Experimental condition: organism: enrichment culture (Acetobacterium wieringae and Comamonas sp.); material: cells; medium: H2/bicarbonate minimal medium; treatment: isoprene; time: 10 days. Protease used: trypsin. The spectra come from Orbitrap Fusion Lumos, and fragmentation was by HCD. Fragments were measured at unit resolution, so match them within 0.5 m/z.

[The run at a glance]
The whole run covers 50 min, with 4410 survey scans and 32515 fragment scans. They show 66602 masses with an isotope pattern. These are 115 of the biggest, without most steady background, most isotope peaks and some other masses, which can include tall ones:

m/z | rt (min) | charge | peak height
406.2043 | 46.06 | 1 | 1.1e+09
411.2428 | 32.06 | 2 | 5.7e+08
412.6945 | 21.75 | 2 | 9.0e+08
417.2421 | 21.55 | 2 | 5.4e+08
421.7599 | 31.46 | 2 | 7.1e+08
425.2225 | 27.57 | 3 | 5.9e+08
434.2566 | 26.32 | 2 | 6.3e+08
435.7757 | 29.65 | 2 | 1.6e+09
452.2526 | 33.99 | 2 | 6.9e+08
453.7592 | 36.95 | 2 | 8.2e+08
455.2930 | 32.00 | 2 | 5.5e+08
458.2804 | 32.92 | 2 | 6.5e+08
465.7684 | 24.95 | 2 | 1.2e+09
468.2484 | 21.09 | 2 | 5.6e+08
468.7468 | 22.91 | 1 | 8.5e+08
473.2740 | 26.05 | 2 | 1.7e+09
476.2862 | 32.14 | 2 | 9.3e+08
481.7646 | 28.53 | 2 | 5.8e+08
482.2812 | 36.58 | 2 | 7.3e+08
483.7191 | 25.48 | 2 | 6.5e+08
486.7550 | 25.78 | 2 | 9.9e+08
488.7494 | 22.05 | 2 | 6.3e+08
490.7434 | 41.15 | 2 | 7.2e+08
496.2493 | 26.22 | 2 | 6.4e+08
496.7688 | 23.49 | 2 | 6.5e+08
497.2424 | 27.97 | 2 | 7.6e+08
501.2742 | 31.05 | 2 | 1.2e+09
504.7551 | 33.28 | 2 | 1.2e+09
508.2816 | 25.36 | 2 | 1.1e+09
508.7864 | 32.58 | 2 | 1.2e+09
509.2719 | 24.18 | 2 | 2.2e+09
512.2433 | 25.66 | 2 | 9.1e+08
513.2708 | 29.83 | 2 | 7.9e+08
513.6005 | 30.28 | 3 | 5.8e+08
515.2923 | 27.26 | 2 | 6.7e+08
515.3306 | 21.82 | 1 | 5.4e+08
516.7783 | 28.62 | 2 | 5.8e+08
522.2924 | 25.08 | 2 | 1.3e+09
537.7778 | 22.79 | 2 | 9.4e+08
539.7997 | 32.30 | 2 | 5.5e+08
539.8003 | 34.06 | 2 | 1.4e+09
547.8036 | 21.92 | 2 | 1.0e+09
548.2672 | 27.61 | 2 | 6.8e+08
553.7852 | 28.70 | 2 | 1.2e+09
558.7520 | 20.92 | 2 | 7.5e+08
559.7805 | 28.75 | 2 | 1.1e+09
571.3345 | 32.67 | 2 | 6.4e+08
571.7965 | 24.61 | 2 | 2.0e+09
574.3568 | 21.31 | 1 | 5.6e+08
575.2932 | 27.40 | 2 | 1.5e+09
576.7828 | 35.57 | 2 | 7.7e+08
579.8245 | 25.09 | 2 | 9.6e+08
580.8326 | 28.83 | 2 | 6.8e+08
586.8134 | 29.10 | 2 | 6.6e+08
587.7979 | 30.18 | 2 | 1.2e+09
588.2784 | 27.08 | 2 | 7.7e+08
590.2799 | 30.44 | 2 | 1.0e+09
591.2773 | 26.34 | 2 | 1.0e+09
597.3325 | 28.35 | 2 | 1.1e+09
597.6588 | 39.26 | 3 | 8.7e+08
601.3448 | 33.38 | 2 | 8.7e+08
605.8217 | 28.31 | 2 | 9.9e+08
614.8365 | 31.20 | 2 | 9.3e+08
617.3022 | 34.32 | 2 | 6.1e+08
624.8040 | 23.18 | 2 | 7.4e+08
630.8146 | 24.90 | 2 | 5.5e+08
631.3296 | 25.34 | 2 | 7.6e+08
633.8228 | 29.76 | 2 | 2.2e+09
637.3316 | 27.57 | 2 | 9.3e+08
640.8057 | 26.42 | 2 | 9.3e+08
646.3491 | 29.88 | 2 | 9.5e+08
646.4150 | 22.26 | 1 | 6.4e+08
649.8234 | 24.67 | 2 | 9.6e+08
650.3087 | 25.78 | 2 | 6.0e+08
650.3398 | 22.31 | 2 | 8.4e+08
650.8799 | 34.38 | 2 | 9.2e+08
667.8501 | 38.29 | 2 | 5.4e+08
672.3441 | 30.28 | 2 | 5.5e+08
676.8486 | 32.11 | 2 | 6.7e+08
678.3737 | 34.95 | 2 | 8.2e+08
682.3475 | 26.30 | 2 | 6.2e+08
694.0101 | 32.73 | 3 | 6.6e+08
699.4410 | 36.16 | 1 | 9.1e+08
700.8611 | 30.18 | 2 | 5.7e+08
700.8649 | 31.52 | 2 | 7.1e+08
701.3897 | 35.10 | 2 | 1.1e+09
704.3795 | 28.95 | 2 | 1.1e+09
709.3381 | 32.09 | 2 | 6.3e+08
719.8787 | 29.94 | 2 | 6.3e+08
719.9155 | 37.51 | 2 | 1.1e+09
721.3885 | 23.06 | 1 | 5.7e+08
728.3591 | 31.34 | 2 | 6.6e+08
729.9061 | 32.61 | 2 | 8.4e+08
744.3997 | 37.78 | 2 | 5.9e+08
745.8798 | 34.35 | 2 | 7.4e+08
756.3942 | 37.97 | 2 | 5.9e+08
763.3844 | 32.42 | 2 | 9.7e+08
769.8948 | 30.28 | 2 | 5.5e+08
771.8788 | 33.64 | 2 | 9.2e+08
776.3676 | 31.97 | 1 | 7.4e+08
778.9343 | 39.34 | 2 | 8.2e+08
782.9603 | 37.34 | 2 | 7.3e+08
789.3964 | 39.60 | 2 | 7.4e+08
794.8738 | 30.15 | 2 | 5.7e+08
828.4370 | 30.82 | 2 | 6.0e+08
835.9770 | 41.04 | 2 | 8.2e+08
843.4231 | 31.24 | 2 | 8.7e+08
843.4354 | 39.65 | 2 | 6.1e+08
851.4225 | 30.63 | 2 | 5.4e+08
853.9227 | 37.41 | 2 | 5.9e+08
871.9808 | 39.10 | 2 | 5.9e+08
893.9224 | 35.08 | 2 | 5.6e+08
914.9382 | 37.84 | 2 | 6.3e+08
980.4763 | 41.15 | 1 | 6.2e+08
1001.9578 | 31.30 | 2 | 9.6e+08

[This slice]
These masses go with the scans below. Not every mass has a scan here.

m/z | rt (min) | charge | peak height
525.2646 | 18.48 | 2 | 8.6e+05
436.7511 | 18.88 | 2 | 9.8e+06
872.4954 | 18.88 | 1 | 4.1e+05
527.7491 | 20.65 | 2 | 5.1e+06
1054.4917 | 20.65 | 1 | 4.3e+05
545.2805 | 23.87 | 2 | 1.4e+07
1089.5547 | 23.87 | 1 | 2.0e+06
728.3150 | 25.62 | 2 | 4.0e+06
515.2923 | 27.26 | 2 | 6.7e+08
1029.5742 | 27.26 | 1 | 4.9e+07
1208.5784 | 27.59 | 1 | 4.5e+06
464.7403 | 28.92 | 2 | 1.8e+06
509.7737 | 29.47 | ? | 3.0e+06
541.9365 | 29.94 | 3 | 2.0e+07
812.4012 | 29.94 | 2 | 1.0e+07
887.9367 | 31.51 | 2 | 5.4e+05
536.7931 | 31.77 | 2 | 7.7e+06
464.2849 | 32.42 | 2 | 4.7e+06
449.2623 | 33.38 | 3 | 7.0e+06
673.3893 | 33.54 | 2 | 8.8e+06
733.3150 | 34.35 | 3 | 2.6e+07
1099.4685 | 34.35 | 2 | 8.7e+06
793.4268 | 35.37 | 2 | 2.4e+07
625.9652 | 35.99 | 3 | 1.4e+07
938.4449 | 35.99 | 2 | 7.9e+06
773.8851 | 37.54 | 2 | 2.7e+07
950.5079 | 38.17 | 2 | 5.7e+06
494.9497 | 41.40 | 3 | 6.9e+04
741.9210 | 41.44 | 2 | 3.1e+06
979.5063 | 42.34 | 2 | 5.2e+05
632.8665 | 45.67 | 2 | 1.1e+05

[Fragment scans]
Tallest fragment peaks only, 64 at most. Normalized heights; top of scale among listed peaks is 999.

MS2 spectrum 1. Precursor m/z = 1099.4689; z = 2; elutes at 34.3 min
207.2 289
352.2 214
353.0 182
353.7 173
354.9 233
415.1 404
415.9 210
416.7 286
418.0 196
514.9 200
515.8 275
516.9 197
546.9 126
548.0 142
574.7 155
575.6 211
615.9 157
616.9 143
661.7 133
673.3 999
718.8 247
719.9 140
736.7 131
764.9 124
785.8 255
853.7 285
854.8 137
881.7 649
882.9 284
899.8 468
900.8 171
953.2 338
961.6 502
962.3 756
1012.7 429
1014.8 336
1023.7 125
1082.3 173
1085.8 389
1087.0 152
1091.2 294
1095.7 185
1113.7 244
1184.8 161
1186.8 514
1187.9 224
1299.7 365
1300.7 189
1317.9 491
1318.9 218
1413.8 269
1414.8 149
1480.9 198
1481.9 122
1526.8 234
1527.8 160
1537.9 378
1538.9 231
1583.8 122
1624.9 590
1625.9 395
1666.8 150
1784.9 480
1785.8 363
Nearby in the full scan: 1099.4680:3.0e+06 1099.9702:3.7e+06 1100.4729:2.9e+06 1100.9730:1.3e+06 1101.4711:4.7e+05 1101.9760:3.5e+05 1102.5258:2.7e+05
Annotation:
661.7: b5
785.8: y7
881.7: b7 or y8-H2O
899.8: y8
900.8: y8 iso1
961.6: y17++
1012.7: b8
1014.8: y9
1085.8: y10
1087.0: y10 iso1
1095.7: b9-H2O
1113.7: b9
1184.8: b10
1186.8: y11
1187.9: y11 iso1
1299.7: b11
1300.7: b11 iso1
1317.9: y12
1318.9: y12 iso1
1413.8: b12
1414.8: b12 iso1
1480.9: y13
1481.9: y13 iso1
1526.8: b13
1527.8: b13 iso1
1537.9: y14
1538.9: y14 iso1
1583.8: b14
1624.9: y15
1625.9: y15 iso1
1666.8: b15-H2O
1784.9: y16
1785.8: y16 iso1
Top candidate: FEHC(+57.02)SGYMTADNLGTYFGK
P(correct): 99%

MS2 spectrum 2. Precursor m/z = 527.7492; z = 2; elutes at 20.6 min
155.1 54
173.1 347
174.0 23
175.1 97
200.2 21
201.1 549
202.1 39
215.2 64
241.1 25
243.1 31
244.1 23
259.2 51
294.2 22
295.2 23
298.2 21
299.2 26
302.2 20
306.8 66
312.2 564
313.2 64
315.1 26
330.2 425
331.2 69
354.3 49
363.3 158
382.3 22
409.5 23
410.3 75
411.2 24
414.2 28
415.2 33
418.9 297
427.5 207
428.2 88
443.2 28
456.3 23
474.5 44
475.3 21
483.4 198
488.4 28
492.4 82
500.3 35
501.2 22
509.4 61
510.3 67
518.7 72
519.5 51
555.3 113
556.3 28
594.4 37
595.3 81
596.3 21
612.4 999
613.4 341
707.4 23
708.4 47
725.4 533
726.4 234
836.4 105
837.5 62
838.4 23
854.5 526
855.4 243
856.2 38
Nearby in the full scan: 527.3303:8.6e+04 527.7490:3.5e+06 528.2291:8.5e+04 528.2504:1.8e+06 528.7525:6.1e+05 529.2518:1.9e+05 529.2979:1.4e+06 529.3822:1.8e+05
Annotation:
173.1: a2
175.1: y1
201.1: b2
294.2: y2-H2O
295.2: y2-NH3
302.2: a3
312.2: y2
330.2: b3
363.3: y6++
410.3: y3-NH3
411.2: y3-NH3 iso1
415.2: a4
418.9: y7-H2O++
443.2: b4
483.4: y8-H2O++
492.4: y8++
500.3: b5
555.3: y4
556.3: y4 iso1
594.4: y5-H2O
595.3: y5-NH3
596.3: y5-NH3 iso1
612.4: y5
613.4: y5 iso1
707.4: y6-H2O
708.4: y6-NH3
725.4: y6
726.4: y6 iso1
836.4: y7-H2O
854.5: y7
855.4: y7 iso1
Top candidate: AEELGQDHR
P(correct): 99%

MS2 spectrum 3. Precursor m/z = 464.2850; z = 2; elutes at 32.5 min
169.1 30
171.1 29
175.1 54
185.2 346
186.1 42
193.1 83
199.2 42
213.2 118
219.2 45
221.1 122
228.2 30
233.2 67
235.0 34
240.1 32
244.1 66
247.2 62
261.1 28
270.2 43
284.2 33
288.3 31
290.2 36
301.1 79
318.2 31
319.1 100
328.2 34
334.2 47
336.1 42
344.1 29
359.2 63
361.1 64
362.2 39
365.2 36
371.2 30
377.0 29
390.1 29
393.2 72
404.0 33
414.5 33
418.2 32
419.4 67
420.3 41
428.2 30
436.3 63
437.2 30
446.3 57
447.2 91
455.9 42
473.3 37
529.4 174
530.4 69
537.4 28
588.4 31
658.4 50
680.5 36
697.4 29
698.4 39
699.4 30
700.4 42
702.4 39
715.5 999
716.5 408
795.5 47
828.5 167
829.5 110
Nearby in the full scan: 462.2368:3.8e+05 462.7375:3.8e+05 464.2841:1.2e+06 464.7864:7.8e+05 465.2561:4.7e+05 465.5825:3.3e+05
Annotation:
175.1: y1
185.2: a2
213.2: b2
288.3: y2
529.4: y5
530.4: y5 iso1
658.4: y6
697.4: y7-H2O
698.4: y7-NH3
715.5: y7
716.5: y7 iso1
828.5: y8
829.5: y8 iso1
Top candidate: VLGEGLALR
P(correct): 99%

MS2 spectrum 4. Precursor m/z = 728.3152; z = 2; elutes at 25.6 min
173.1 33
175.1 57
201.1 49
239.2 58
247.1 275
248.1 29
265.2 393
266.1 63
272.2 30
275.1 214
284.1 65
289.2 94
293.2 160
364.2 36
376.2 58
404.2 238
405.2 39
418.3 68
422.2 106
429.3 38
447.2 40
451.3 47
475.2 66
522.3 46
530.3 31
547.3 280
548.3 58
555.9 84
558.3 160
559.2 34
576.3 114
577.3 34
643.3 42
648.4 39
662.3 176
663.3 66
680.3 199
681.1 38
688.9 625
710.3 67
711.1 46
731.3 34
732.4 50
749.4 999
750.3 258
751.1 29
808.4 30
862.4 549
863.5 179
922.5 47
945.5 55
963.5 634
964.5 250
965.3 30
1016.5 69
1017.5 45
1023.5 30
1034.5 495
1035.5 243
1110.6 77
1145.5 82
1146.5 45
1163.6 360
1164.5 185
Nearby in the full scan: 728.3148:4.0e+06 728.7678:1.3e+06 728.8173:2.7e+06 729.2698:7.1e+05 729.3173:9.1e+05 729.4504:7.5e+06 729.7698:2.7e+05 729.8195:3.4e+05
Annotation:
175.1: y1
265.2: a2
272.2: y2-NH3
275.1: b2-H2O
289.2: y2
293.2: b2
404.2: b3-H2O
418.3: y3
422.2: b3
475.2: b4-H2O
530.3: y4-NH3
547.3: y4
548.3: y4 iso1
576.3: b5-H2O
662.3: y5
663.3: y5 iso1
731.3: y6-H2O
732.4: y6-NH3
749.4: y6
750.3: y6 iso1
862.4: y7
863.5: y7 iso1
945.5: y8-H2O
963.5: y8
964.5: y8 iso1
1016.5: y9-H2O
1034.5: y9
1035.5: y9 iso1
1145.5: y10-H2O
1163.6: y10
1164.5: y10 iso1
Top candidate: EYEATISDEENR
P(correct): 99%

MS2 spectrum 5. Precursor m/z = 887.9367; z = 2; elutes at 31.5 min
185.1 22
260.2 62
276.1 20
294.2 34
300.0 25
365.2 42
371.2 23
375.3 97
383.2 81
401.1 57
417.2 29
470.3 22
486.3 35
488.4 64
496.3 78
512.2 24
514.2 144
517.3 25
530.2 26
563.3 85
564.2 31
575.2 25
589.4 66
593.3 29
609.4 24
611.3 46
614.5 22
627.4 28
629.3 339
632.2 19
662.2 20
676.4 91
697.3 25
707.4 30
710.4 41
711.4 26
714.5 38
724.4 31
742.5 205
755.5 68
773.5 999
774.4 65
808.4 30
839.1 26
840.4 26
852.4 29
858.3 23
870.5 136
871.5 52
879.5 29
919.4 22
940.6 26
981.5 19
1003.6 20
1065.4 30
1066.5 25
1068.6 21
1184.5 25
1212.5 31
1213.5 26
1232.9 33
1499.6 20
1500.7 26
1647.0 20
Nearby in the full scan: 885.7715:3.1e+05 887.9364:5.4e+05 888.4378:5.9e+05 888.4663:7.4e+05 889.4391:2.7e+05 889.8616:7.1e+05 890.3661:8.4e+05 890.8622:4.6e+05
Annotation:
294.2: y2
365.2: y3
563.3: y5
575.2: b5-NH3
707.4: b6
710.4: y6
919.4: b8-NH3
940.6: y8
1065.4: b9
1066.5: b9 iso1
1068.6: y9
1184.5: a10
1212.5: b10
1213.5: b10 iso1
1499.6: y13
Top candidate: KFSTQDQTEFPTAFK
P(correct): 90%

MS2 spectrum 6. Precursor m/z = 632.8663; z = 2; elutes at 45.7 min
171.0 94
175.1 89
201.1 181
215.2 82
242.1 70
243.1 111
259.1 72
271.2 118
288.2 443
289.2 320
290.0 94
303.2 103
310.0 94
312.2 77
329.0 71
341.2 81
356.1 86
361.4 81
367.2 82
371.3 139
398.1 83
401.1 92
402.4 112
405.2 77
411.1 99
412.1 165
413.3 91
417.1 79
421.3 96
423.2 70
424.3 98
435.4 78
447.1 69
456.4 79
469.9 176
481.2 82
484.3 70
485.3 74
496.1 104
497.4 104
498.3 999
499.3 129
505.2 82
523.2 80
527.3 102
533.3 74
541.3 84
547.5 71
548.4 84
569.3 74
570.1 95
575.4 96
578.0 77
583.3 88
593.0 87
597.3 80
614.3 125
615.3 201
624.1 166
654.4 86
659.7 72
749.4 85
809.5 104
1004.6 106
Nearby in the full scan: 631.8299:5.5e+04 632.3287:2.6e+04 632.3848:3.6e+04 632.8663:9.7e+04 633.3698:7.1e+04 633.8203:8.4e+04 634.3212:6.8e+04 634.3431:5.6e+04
Annotation:
242.1: b2
310.0: y2
367.2: y3
412.1: b4
481.2: b5-H2O
496.1: y4
570.1: b6
624.1: y5
Top candidate: IKVASAAKEGYK
P(correct): 85%

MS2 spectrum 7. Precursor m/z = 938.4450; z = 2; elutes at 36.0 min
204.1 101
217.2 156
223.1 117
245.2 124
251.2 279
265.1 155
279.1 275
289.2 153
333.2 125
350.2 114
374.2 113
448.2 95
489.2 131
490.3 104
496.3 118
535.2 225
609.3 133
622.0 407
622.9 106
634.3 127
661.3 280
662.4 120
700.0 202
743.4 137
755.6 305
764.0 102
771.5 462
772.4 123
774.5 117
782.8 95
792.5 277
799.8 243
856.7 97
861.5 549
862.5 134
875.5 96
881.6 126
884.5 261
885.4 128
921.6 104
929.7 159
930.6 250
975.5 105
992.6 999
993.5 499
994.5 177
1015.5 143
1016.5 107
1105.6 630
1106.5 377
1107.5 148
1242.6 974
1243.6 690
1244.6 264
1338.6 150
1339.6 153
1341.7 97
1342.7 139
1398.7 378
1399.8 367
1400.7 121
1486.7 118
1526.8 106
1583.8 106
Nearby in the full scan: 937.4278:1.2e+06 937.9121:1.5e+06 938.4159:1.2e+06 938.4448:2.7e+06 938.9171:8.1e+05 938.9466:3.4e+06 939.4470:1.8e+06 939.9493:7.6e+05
Annotation:
251.2: a2
279.1: b2
289.2: y2
333.2: b3-NH3
350.2: b3
535.2: b5
622.0: y10++
634.3: b6
661.3: y5
662.4: y5 iso1
700.0: y12++
743.4: a7
764.0: y13++
771.5: b7
772.4: b7 iso1
774.5: y6
861.5: y7
862.5: y7 iso1
884.5: b8
885.4: b8 iso1
929.7: parent-H2O++
975.5: y8-NH3
992.6: y8
993.5: y8 iso1
1015.5: b9
1016.5: b9 iso1
1105.6: y9
1106.5: y9 iso1
1242.6: y10
1243.6: y10 iso1
1341.7: y11
1398.7: y12
1399.8: y12 iso1
1526.8: y13
Top candidate: DYAQGVHIMSLGWENR
P(correct): 99%

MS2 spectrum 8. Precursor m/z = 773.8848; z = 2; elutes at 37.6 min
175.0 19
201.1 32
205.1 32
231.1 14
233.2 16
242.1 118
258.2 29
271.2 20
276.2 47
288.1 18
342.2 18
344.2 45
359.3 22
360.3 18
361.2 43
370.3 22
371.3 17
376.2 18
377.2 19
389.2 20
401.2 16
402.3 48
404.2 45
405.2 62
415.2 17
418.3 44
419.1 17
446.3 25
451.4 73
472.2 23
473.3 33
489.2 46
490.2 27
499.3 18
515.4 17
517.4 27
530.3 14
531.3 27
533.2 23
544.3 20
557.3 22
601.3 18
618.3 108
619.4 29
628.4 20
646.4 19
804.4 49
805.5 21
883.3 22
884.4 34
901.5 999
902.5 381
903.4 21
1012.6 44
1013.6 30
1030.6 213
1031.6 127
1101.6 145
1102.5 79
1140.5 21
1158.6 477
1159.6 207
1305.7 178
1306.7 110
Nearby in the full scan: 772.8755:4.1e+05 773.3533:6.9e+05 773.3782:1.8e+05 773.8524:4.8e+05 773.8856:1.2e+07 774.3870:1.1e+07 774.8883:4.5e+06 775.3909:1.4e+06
Annotation:
242.1: b3
271.2: y2-NH3
361.2: a4
402.3: y3
418.3: a5
446.3: b5
451.4: y7++
499.3: b6-H2O
517.4: b6
531.3: y4
618.3: y5
619.4: y5 iso1
628.4: b7-H2O
646.4: b7
804.4: y6
805.5: y6 iso1
884.4: y7-NH3
901.5: y7
902.5: y7 iso1
1012.6: y8-H2O
1030.6: y8
1031.6: y8 iso1
1101.6: y9
1102.5: y9 iso1
1140.5: y10-H2O
1158.6: y10
1159.6: y10 iso1
1305.7: y11
1306.7: y11 iso1
Top candidate: AGIFGAEPWSENIR
P(correct): 99%

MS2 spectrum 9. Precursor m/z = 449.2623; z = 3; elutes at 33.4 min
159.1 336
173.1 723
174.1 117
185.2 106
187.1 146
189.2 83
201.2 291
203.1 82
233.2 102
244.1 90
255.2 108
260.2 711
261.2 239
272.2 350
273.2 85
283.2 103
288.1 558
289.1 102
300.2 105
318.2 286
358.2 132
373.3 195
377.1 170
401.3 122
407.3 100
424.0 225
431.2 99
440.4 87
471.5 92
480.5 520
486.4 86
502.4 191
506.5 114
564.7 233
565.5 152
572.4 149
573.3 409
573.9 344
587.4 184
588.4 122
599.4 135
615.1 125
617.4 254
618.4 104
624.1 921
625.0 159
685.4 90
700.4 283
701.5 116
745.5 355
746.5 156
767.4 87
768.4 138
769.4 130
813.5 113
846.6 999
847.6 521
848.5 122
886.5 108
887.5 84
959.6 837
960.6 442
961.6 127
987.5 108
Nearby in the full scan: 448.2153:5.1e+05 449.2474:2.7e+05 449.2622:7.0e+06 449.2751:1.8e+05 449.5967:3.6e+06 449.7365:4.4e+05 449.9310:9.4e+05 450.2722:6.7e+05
Annotation:
159.1: imm W
173.1: a2
187.1: y3++
201.2: b2
260.2: y2
373.3: y3
424.0: y7++
480.5: y8++
502.4: y4
573.3: y9++
617.4: y5
618.4: y5 iso1
624.1: y10++
745.5: y6
746.5: y6 iso1
846.6: y7
847.6: y7 iso1
959.6: y8
960.6: y8 iso1
Top candidate: VTWLTKDELIK
P(correct): 99%

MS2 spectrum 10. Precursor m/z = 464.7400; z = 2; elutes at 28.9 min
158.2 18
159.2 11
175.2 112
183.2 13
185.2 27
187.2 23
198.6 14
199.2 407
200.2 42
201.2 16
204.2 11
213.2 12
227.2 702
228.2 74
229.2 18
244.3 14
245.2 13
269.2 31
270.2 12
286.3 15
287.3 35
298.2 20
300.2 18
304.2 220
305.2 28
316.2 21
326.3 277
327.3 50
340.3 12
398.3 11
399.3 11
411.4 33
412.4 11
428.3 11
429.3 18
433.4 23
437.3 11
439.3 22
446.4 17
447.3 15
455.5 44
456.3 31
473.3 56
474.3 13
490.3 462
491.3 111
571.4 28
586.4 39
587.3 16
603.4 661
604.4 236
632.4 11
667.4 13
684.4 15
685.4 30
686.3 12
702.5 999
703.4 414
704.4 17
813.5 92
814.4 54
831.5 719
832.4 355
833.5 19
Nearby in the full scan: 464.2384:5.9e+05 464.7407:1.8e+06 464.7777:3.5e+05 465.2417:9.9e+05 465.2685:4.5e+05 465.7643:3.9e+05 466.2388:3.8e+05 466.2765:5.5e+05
Annotation:
175.2: y1
199.2: a2
227.2: b2
287.3: y2-NH3
304.2: y2
326.3: b3
411.4: a4
433.4: y3
439.3: b4
473.3: y4-NH3
474.3: y4-NH3 iso1
490.3: y4
491.3: y4 iso1
586.4: y5-NH3
587.3: y5-NH3 iso1
603.4: y5
604.4: y5 iso1
685.4: y6-NH3
686.3: y6-NH3 iso1
702.5: y6
703.4: y6 iso1
813.5: y7-H2O
831.5: y7
832.4: y7 iso1
Top candidate: PEVIGEER
P(correct): 99%

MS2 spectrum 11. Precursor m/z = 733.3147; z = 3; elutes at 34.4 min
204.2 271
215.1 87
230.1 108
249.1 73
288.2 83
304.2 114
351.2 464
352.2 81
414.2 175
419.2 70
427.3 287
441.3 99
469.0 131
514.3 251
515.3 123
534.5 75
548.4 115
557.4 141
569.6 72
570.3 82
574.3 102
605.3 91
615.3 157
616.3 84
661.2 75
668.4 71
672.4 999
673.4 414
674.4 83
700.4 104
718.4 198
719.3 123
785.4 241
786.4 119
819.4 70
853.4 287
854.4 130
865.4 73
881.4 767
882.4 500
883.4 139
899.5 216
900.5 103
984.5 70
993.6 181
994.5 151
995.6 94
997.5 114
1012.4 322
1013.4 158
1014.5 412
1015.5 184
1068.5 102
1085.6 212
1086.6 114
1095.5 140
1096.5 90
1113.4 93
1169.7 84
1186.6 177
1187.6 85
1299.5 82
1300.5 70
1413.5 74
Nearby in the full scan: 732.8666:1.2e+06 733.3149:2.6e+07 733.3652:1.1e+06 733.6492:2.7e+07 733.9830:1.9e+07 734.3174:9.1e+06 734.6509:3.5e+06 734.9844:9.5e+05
Same neutral mass as scan 1, in a different charge state and at about the same time. The peaks in common include that scan's b9, b11, b12, y7, y8, y9, y10 and y11.
Annotation:
204.2: y2
249.1: a2
351.2: y3
352.2: y3 iso1
414.2: b3
441.3: b7++
514.3: y4
534.5: y10-H2O++
548.4: b9-H2O++
557.4: b9++
574.3: b4
615.3: y5
616.3: y5 iso1
661.2: b5
672.4: y6
673.4: y6 iso1
700.4: b6-H2O
718.4: b6
785.4: y7
786.4: y7 iso1
853.4: a7
881.4: b7
882.4: b7 iso1
899.5: y8
900.5: y8 iso1
984.5: a8
997.5: y9-NH3
1012.4: b8
1013.4: b8 iso1
1014.5: y9
1015.5: y9 iso1
1068.5: y10-NH3
1085.6: y10
1086.6: y10 iso1
1095.5: b9-H2O
1096.5: b9-H2O iso1
1113.4: b9
1186.6: y11
1187.6: y11 iso1
1299.5: b11
1300.5: b11 iso1
1413.5: b12
Top candidate: FEHC(+57.02)SGYMTADNLGTYFGK
P(correct): 99%

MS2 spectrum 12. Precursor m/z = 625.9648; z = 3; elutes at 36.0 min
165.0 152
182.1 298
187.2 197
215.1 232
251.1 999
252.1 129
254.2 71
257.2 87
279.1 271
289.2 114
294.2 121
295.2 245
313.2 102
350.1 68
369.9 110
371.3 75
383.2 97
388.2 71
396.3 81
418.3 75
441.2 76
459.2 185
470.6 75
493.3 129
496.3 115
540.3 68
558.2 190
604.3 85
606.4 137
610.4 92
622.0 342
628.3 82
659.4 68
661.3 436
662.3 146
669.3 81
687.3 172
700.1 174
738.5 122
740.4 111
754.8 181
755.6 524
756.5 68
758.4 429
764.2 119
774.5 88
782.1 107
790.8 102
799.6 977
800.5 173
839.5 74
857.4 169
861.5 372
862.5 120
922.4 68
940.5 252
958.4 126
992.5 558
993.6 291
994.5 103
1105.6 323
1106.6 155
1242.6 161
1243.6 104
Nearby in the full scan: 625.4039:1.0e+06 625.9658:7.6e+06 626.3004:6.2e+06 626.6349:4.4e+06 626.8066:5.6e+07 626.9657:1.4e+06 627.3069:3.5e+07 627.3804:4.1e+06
Same neutral mass as scan 7, in a different charge state and at about the same time. Recurring here: that scan's y6, y7, y8, y9, y10, y10++, y12++ and y13++.
Annotation:
251.1: a2
279.1: b2
289.2: y2
350.1: b3
418.3: y3
604.3: y4
622.0: y10++
628.3: b12-NH3++ or b12-H2O++
661.3: y5
662.3: y5 iso1
700.1: y12++
764.2: y13++
774.5: y6
799.6: y14++
861.5: y7
862.5: y7 iso1
992.5: y8
993.6: y8 iso1
1105.6: y9
1106.6: y9 iso1
1242.6: y10
1243.6: y10 iso1
Top candidate: DYAQGVHIMSLGWENR
P(correct): 99%

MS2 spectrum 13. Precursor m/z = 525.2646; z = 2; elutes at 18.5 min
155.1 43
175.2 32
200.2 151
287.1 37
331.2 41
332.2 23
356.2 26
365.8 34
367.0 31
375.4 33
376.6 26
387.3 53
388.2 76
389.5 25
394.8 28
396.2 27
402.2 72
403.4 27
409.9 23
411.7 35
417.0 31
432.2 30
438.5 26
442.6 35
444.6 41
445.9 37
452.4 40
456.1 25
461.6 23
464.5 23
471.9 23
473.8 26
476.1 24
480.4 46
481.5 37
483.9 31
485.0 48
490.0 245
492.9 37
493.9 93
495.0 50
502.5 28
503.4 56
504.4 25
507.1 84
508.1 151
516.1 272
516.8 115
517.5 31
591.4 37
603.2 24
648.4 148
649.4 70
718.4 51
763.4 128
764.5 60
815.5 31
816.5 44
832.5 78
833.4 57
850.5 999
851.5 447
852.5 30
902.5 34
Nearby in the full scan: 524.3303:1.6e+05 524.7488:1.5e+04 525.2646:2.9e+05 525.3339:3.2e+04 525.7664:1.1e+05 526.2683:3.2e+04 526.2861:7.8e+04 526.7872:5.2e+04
Annotation:
175.2: y1
200.2: b2
287.1: b3
375.4: y3
402.2: b4
403.4: b4 iso1
490.0: y9++
516.1: parent-H2O++
591.4: y5
648.4: y6
649.4: y6 iso1
763.4: y7
764.5: y7 iso1
832.5: y8-H2O
850.5: y8
851.5: y8 iso1
Top candidate: AKSDGSETVR
P(correct): 99%

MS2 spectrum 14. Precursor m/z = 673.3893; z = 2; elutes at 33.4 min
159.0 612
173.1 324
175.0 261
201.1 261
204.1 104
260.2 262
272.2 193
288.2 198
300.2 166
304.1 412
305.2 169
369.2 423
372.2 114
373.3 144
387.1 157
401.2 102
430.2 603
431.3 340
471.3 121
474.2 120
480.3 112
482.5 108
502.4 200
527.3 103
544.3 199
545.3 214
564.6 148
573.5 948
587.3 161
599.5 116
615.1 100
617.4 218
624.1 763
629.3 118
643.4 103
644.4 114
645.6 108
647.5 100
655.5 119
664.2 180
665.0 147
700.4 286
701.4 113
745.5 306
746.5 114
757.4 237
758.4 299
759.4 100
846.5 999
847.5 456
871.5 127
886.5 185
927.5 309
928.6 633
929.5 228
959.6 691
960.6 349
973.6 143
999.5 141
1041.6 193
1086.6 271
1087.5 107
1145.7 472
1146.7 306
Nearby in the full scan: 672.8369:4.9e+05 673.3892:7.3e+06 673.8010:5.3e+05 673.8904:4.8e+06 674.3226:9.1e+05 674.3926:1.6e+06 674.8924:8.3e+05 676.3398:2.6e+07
Same neutral mass as scan 9, at another charge and at about the same time. Recurring here: that scan's y4, y5, y6, y7, y8, y8++, y9++ and y10++.
Annotation:
159.0: imm W
173.1: a2
201.1: b2
260.2: y2
369.2: b3-H2O
373.3: y3
387.1: b3
480.3: y8++
502.4: y4
573.5: y9++
617.4: y5
624.1: y10++
745.5: y6
746.5: y6 iso1
846.5: y7
847.5: y7 iso1
959.6: y8
960.6: y8 iso1
973.6: b8
1086.6: b9
1087.5: b9 iso1
1145.7: y9
1146.7: y9 iso1
Top candidate: VTWLTKDELIK
P(correct): 99%

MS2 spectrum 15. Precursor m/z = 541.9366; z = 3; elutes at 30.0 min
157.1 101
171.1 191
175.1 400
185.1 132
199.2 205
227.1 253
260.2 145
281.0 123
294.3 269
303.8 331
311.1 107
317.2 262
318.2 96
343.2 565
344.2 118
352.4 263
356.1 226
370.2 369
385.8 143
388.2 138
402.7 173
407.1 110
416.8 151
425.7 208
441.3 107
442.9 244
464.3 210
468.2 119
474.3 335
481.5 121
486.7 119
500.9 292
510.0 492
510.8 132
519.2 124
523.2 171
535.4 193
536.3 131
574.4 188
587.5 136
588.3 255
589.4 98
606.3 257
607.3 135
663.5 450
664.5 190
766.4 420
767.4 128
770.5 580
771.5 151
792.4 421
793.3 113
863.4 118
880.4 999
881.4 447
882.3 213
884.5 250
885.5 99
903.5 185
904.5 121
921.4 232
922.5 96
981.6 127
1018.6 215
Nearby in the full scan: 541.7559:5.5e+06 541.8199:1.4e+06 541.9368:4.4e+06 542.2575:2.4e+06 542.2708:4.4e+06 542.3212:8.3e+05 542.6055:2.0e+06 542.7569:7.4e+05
Annotation:
260.2: y2
303.8: b5++ or y6++
317.2: y3
352.4: b6++
370.2: b3-H2O
388.2: b3
416.8: b7++
464.3: y4
481.5: b8++
500.9: b9-H2O++ or y10-H2O++
510.0: y10++ or b9++
519.2: b4
535.4: y5
588.3: b5-H2O or y6-H2O
606.3: y6 or b5
663.5: y7
664.5: y7 iso1
792.4: y8
793.3: y8 iso1
921.4: y9
922.5: y9 iso1
1018.6: y10 or b9
Top candidate: HIHMSPEEGAAFGLK
P(correct): 99%

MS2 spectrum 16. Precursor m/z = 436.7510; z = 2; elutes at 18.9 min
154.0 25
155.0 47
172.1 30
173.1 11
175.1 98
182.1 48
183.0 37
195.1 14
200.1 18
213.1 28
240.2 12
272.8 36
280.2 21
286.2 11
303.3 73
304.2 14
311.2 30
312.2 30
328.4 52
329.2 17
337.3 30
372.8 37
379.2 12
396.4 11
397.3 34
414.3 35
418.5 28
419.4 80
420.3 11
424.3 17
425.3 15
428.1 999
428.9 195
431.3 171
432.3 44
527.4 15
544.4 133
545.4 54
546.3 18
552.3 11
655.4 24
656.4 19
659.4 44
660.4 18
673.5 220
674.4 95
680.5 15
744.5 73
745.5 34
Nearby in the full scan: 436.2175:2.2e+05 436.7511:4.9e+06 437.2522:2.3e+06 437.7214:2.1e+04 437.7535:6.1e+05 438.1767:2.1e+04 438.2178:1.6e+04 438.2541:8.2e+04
Annotation:
172.1: a2
175.1: y1
182.1: b2-H2O
272.8: y4++
303.3: y2
311.2: b3-H2O
337.3: y5++
372.8: y6++
428.1: parent-H2O++
431.3: y3
432.3: y3 iso1
544.4: y4
545.4: y4 iso1
655.4: y5-H2O
673.5: y5
674.4: y5 iso1
744.5: y6
745.5: y6 iso1
Top candidate: QAEIQKR
P(correct): 90%

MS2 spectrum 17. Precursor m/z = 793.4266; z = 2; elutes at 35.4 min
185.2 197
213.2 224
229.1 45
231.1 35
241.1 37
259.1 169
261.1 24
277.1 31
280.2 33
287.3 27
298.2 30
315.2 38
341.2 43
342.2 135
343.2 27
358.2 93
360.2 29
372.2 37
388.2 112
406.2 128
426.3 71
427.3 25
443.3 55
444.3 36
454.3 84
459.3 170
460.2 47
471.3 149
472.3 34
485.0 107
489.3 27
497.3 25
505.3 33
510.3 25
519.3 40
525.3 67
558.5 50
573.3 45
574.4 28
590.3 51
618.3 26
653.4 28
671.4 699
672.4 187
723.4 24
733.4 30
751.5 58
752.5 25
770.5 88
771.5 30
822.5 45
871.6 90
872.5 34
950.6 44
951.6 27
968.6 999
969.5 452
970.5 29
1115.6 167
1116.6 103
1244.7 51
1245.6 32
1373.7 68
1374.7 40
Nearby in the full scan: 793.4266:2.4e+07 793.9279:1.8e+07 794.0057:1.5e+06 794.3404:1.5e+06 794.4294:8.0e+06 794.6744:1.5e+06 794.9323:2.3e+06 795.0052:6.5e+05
Annotation:
185.2: a2
213.2: b2
342.2: b3
388.2: y4
443.3: a4
459.3: y5
460.2: y5 iso1
471.3: b4
472.3: b4 iso1
485.0: y10++
558.5: y11++
574.4: y6
590.3: a5
618.3: b5
653.4: y7-H2O
671.4: y7
672.4: y7 iso1
770.5: y8
771.5: y8 iso1
871.6: y9
872.5: y9 iso1
950.6: y10-H2O
968.6: y10
969.5: y10 iso1
1115.6: y11
1116.6: y11 iso1
1244.7: y12
1245.6: y12 iso1
1373.7: y13
1374.7: y13 iso1
Top candidate: LVEEFPTVPDAGIAK
P(correct): 99%

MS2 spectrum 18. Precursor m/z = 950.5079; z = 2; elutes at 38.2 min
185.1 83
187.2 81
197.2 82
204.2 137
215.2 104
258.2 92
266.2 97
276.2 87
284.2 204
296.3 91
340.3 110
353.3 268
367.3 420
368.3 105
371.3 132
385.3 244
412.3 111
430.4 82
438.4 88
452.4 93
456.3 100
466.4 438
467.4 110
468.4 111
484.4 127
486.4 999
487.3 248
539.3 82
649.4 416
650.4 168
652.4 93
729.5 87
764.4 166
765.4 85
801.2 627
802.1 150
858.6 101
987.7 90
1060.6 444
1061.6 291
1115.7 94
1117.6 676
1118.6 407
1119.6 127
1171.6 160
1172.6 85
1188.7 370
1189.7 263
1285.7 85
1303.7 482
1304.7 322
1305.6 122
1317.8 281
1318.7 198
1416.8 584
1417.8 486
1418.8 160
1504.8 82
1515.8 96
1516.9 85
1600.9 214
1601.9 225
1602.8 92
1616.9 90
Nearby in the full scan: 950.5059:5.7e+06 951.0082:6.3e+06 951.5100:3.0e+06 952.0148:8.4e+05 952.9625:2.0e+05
Annotation:
258.2: y2-H2O
266.2: b3-H2O
276.2: y2
284.2: b3
367.3: b4-H2O
368.3: b4-H2O iso1
371.3: y3-H2O
385.3: b4
456.3: a5
466.4: b5-H2O
467.4: b5-H2O iso1
468.4: y4-H2O
484.4: b5
486.4: y4
487.3: y4 iso1
649.4: y5
650.4: y5 iso1
652.4: y12++
764.4: y6
1060.6: y9
1061.6: y9 iso1
1117.6: y10
1118.6: y10 iso1
1171.6: y11-NH3
1172.6: y11-NH3 iso1
1188.7: y11
1189.7: y11 iso1
1285.7: y12-H2O
1303.7: y12
1304.7: y12 iso1
1416.8: y13
1417.8: y13 iso1
1515.8: y14
1516.9: y14 iso1
1616.9: y15
Top candidate: GIITVLDAGPAQDYPLEK
P(correct): 99%

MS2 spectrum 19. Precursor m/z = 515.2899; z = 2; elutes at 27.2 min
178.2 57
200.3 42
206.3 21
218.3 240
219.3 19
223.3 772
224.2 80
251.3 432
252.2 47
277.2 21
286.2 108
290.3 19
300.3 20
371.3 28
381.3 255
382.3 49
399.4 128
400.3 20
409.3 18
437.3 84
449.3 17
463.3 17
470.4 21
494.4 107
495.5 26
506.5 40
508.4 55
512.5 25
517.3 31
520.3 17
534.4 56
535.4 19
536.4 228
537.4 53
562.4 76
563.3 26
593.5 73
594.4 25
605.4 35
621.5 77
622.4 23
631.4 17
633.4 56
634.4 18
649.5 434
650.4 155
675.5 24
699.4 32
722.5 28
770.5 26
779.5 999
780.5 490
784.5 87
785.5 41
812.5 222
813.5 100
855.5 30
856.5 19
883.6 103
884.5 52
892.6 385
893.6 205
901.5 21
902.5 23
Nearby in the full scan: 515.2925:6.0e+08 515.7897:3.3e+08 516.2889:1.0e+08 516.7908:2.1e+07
Annotation:
200.3: y2-H2O
218.3: y2
223.3: a2
251.3: b2
290.3: b3-H2O
381.3: y3
382.3: y3 iso1
437.3: b4
494.4: y4
495.5: y4 iso1
506.5: parent-H2O++
508.4: a5
536.4: b5
537.4: b5 iso1
593.5: y5
594.4: y5 iso1
621.5: a6
631.4: b6-H2O
649.5: b6
650.4: b6 iso1
722.5: y6
779.5: y7
780.5: y7 iso1
784.5: a7
812.5: b7
813.5: b7 iso1
855.5: a8
883.6: b8
884.5: b8 iso1
892.6: y8
893.6: y8 iso1
Top candidate: HIGEVLYAK
P(correct): 99%

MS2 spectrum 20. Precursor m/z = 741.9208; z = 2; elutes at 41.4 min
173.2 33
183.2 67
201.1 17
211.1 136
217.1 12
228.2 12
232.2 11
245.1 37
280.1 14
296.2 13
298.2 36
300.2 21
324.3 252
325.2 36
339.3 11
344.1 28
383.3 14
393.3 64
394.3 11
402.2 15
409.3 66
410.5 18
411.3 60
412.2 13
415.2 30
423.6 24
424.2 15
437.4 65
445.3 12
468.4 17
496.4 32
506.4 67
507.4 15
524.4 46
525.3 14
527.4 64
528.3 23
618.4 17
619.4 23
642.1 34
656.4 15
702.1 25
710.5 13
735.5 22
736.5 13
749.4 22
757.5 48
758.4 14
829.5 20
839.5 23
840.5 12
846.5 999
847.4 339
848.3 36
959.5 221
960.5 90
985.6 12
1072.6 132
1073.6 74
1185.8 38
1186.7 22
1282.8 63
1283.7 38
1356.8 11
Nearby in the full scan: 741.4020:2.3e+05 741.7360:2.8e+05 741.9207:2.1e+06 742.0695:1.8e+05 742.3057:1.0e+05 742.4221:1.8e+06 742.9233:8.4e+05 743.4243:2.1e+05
Annotation:
173.2: a2
183.2: b2-H2O
232.2: y2
298.2: b3
393.3: b4-H2O
394.3: b4-H2O iso1
411.3: b4
412.2: b4 iso1
496.4: a5
506.4: b5-H2O
507.4: b5-H2O iso1
524.4: b5
525.3: b5 iso1
618.4: y6
619.4: b6-H2O
642.1: y12++
749.4: y7
829.5: y8-NH3
846.5: y8
847.4: y8 iso1
959.5: y9
960.5: y9 iso1
1072.6: y10
1073.6: y10 iso1
1185.8: y11
1186.7: y11 iso1
1282.8: y12
1283.7: y12 iso1
Top candidate: SLPLLIPMSEVAGR
P(correct): 99%

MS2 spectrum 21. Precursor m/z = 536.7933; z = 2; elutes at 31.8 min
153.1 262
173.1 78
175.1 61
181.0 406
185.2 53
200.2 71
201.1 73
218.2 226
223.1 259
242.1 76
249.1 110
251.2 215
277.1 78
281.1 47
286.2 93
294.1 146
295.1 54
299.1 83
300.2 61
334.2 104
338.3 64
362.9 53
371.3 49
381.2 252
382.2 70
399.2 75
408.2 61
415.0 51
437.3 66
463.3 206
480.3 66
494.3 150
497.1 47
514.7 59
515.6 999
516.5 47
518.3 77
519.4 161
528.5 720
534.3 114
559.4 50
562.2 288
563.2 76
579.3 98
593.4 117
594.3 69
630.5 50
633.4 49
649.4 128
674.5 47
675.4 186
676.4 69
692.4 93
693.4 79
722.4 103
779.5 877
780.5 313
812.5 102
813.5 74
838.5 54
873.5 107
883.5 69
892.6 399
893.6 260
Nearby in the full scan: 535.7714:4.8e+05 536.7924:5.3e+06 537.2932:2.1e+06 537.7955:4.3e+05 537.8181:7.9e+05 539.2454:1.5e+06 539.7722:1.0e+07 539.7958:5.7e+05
Compared with scan 19, this peptide measures about 43.01 Da heavier. The peaks in common include that scan's y2, y3, y4, y5, y6, y7 and y8. Moved by the same mass: scan 19's b2 to 294.1, b4 to 480.3, b5 to 579.3, b6 to 692.4.
Annotation:
153.1: a1
181.0: b1
200.2: y2-H2O
201.1: y2-NH3
218.2: y2
294.1: b2
334.2: b3-NH3
381.2: y3
382.2: y3 iso1
480.3: b4
494.3: y4
579.3: b5
593.4: y5
692.4: b6
722.4: y6
779.5: y7
780.5: y7 iso1
892.6: y8
893.6: y8 iso1
Top candidate: (+43.01)-HIGEVLYAK
P(correct): 90%

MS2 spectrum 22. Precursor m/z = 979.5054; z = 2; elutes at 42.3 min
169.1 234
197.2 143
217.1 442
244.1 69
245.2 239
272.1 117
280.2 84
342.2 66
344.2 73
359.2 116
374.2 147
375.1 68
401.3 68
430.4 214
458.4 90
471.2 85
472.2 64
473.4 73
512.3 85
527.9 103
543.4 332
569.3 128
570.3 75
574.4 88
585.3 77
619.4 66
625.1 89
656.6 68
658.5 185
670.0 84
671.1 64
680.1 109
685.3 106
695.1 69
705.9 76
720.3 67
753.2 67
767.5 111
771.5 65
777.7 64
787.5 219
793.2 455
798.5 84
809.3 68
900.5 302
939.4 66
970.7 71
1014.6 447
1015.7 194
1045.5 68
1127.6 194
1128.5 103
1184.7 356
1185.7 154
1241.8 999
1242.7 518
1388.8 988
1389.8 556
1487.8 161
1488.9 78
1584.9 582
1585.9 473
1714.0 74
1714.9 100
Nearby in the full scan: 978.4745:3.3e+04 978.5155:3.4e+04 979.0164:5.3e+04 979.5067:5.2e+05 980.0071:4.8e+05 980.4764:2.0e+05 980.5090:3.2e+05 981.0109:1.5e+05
Annotation:
217.1: a2
245.2: b2
272.1: y2
342.2: y3-NH3
359.2: y3
374.2: b3
430.4: y4
471.2: b4
543.4: y5
658.5: y6
695.1: y13++
787.5: y7
793.2: y15++
900.5: y8
970.7: parent-H2O++
1014.6: y9
1015.7: y9 iso1
1127.6: y10
1128.5: y10 iso1
1184.7: y11
1185.7: y11 iso1
1241.8: y12
1242.7: y12 iso1
1388.8: y13
1389.8: y13 iso1
1487.8: y14
1488.9: y14 iso1
1584.9: y15
1585.9: y15 iso1
1714.0: y16
Top candidate: MIEPVFGGINLEDIASPR
P(correct): 99%

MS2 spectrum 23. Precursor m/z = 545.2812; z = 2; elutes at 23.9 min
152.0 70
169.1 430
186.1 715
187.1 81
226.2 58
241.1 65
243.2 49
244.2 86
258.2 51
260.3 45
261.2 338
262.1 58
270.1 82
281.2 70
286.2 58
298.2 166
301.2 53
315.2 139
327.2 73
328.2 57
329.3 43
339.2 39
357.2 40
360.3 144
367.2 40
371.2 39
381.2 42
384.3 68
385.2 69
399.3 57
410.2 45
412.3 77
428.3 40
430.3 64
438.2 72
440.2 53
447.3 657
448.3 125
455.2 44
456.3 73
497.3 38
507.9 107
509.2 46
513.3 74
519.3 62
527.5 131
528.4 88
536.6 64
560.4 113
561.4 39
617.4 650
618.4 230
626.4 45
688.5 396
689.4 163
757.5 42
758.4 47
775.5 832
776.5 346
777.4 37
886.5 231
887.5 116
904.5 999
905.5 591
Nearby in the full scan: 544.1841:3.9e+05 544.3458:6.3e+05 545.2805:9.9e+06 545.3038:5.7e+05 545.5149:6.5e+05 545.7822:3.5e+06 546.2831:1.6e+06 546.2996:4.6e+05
Annotation:
169.1: b2-NH3
186.1: b2
243.2: y2-H2O
244.2: y2-NH3
261.2: y2
298.2: b3-NH3
315.2: b3
360.3: y3
384.3: b4-H2O
385.2: b4-NH3
430.3: y4-NH3
447.3: y4
448.3: y4 iso1
455.2: b5-H2O
456.3: b5-NH3
507.9: y10-H2O++
513.3: b6-NH3
560.4: y5
561.4: y5 iso1
617.4: y6
618.4: y6 iso1
626.4: b7-NH3
688.5: y7
689.4: y7 iso1
757.5: y8-H2O
758.4: y8-NH3
775.5: y8
776.5: y8 iso1
886.5: y9-H2O
904.5: y9
905.5: y9 iso1
Top candidate: GQESAGISVNK
P(correct): 99%

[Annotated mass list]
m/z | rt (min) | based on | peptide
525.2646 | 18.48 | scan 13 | AKSDGSETVR
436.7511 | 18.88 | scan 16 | QAEIQKR
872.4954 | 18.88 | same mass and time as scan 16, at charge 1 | QAEIQKR
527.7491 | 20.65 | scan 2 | AEELGQDHR
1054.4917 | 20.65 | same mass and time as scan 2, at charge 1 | AEELGQDHR
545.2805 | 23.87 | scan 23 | GQESAGISVNK
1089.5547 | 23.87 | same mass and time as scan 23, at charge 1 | GQESAGISVNK
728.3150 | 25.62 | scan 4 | EYEATISDEENR
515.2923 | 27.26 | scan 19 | HIGEVLYAK
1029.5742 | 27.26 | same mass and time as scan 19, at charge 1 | HIGEVLYAK
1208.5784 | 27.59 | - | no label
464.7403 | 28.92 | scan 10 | PEVIGEER
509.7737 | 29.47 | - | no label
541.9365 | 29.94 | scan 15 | HIHMSPEEGAAFGLK
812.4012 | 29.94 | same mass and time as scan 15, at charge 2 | HIHMSPEEGAAFGLK
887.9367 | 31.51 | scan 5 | KFSTQDQTEFPTAFK
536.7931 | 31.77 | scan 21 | (+43.01)-HIGEVLYAK
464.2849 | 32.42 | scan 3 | VLGEGLALR
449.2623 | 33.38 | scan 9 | VTWLTKDELIK
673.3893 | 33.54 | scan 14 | VTWLTKDELIK
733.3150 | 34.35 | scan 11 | FEHC(+57.02)SGYMTADNLGTYFGK
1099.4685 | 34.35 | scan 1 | FEHC(+57.02)SGYMTADNLGTYFGK
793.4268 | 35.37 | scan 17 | LVEEFPTVPDAGIAK
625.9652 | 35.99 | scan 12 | DYAQGVHIMSLGWENR
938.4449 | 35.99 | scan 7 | DYAQGVHIMSLGWENR
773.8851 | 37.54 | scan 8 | AGIFGAEPWSENIR
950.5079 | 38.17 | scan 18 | GIITVLDAGPAQDYPLEK
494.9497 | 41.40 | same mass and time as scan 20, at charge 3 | SLPLLIPMSEVAGR
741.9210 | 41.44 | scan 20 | SLPLLIPMSEVAGR
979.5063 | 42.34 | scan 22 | MIEPVFGGINLEDIASPR
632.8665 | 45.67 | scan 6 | IKVASAAKEGYK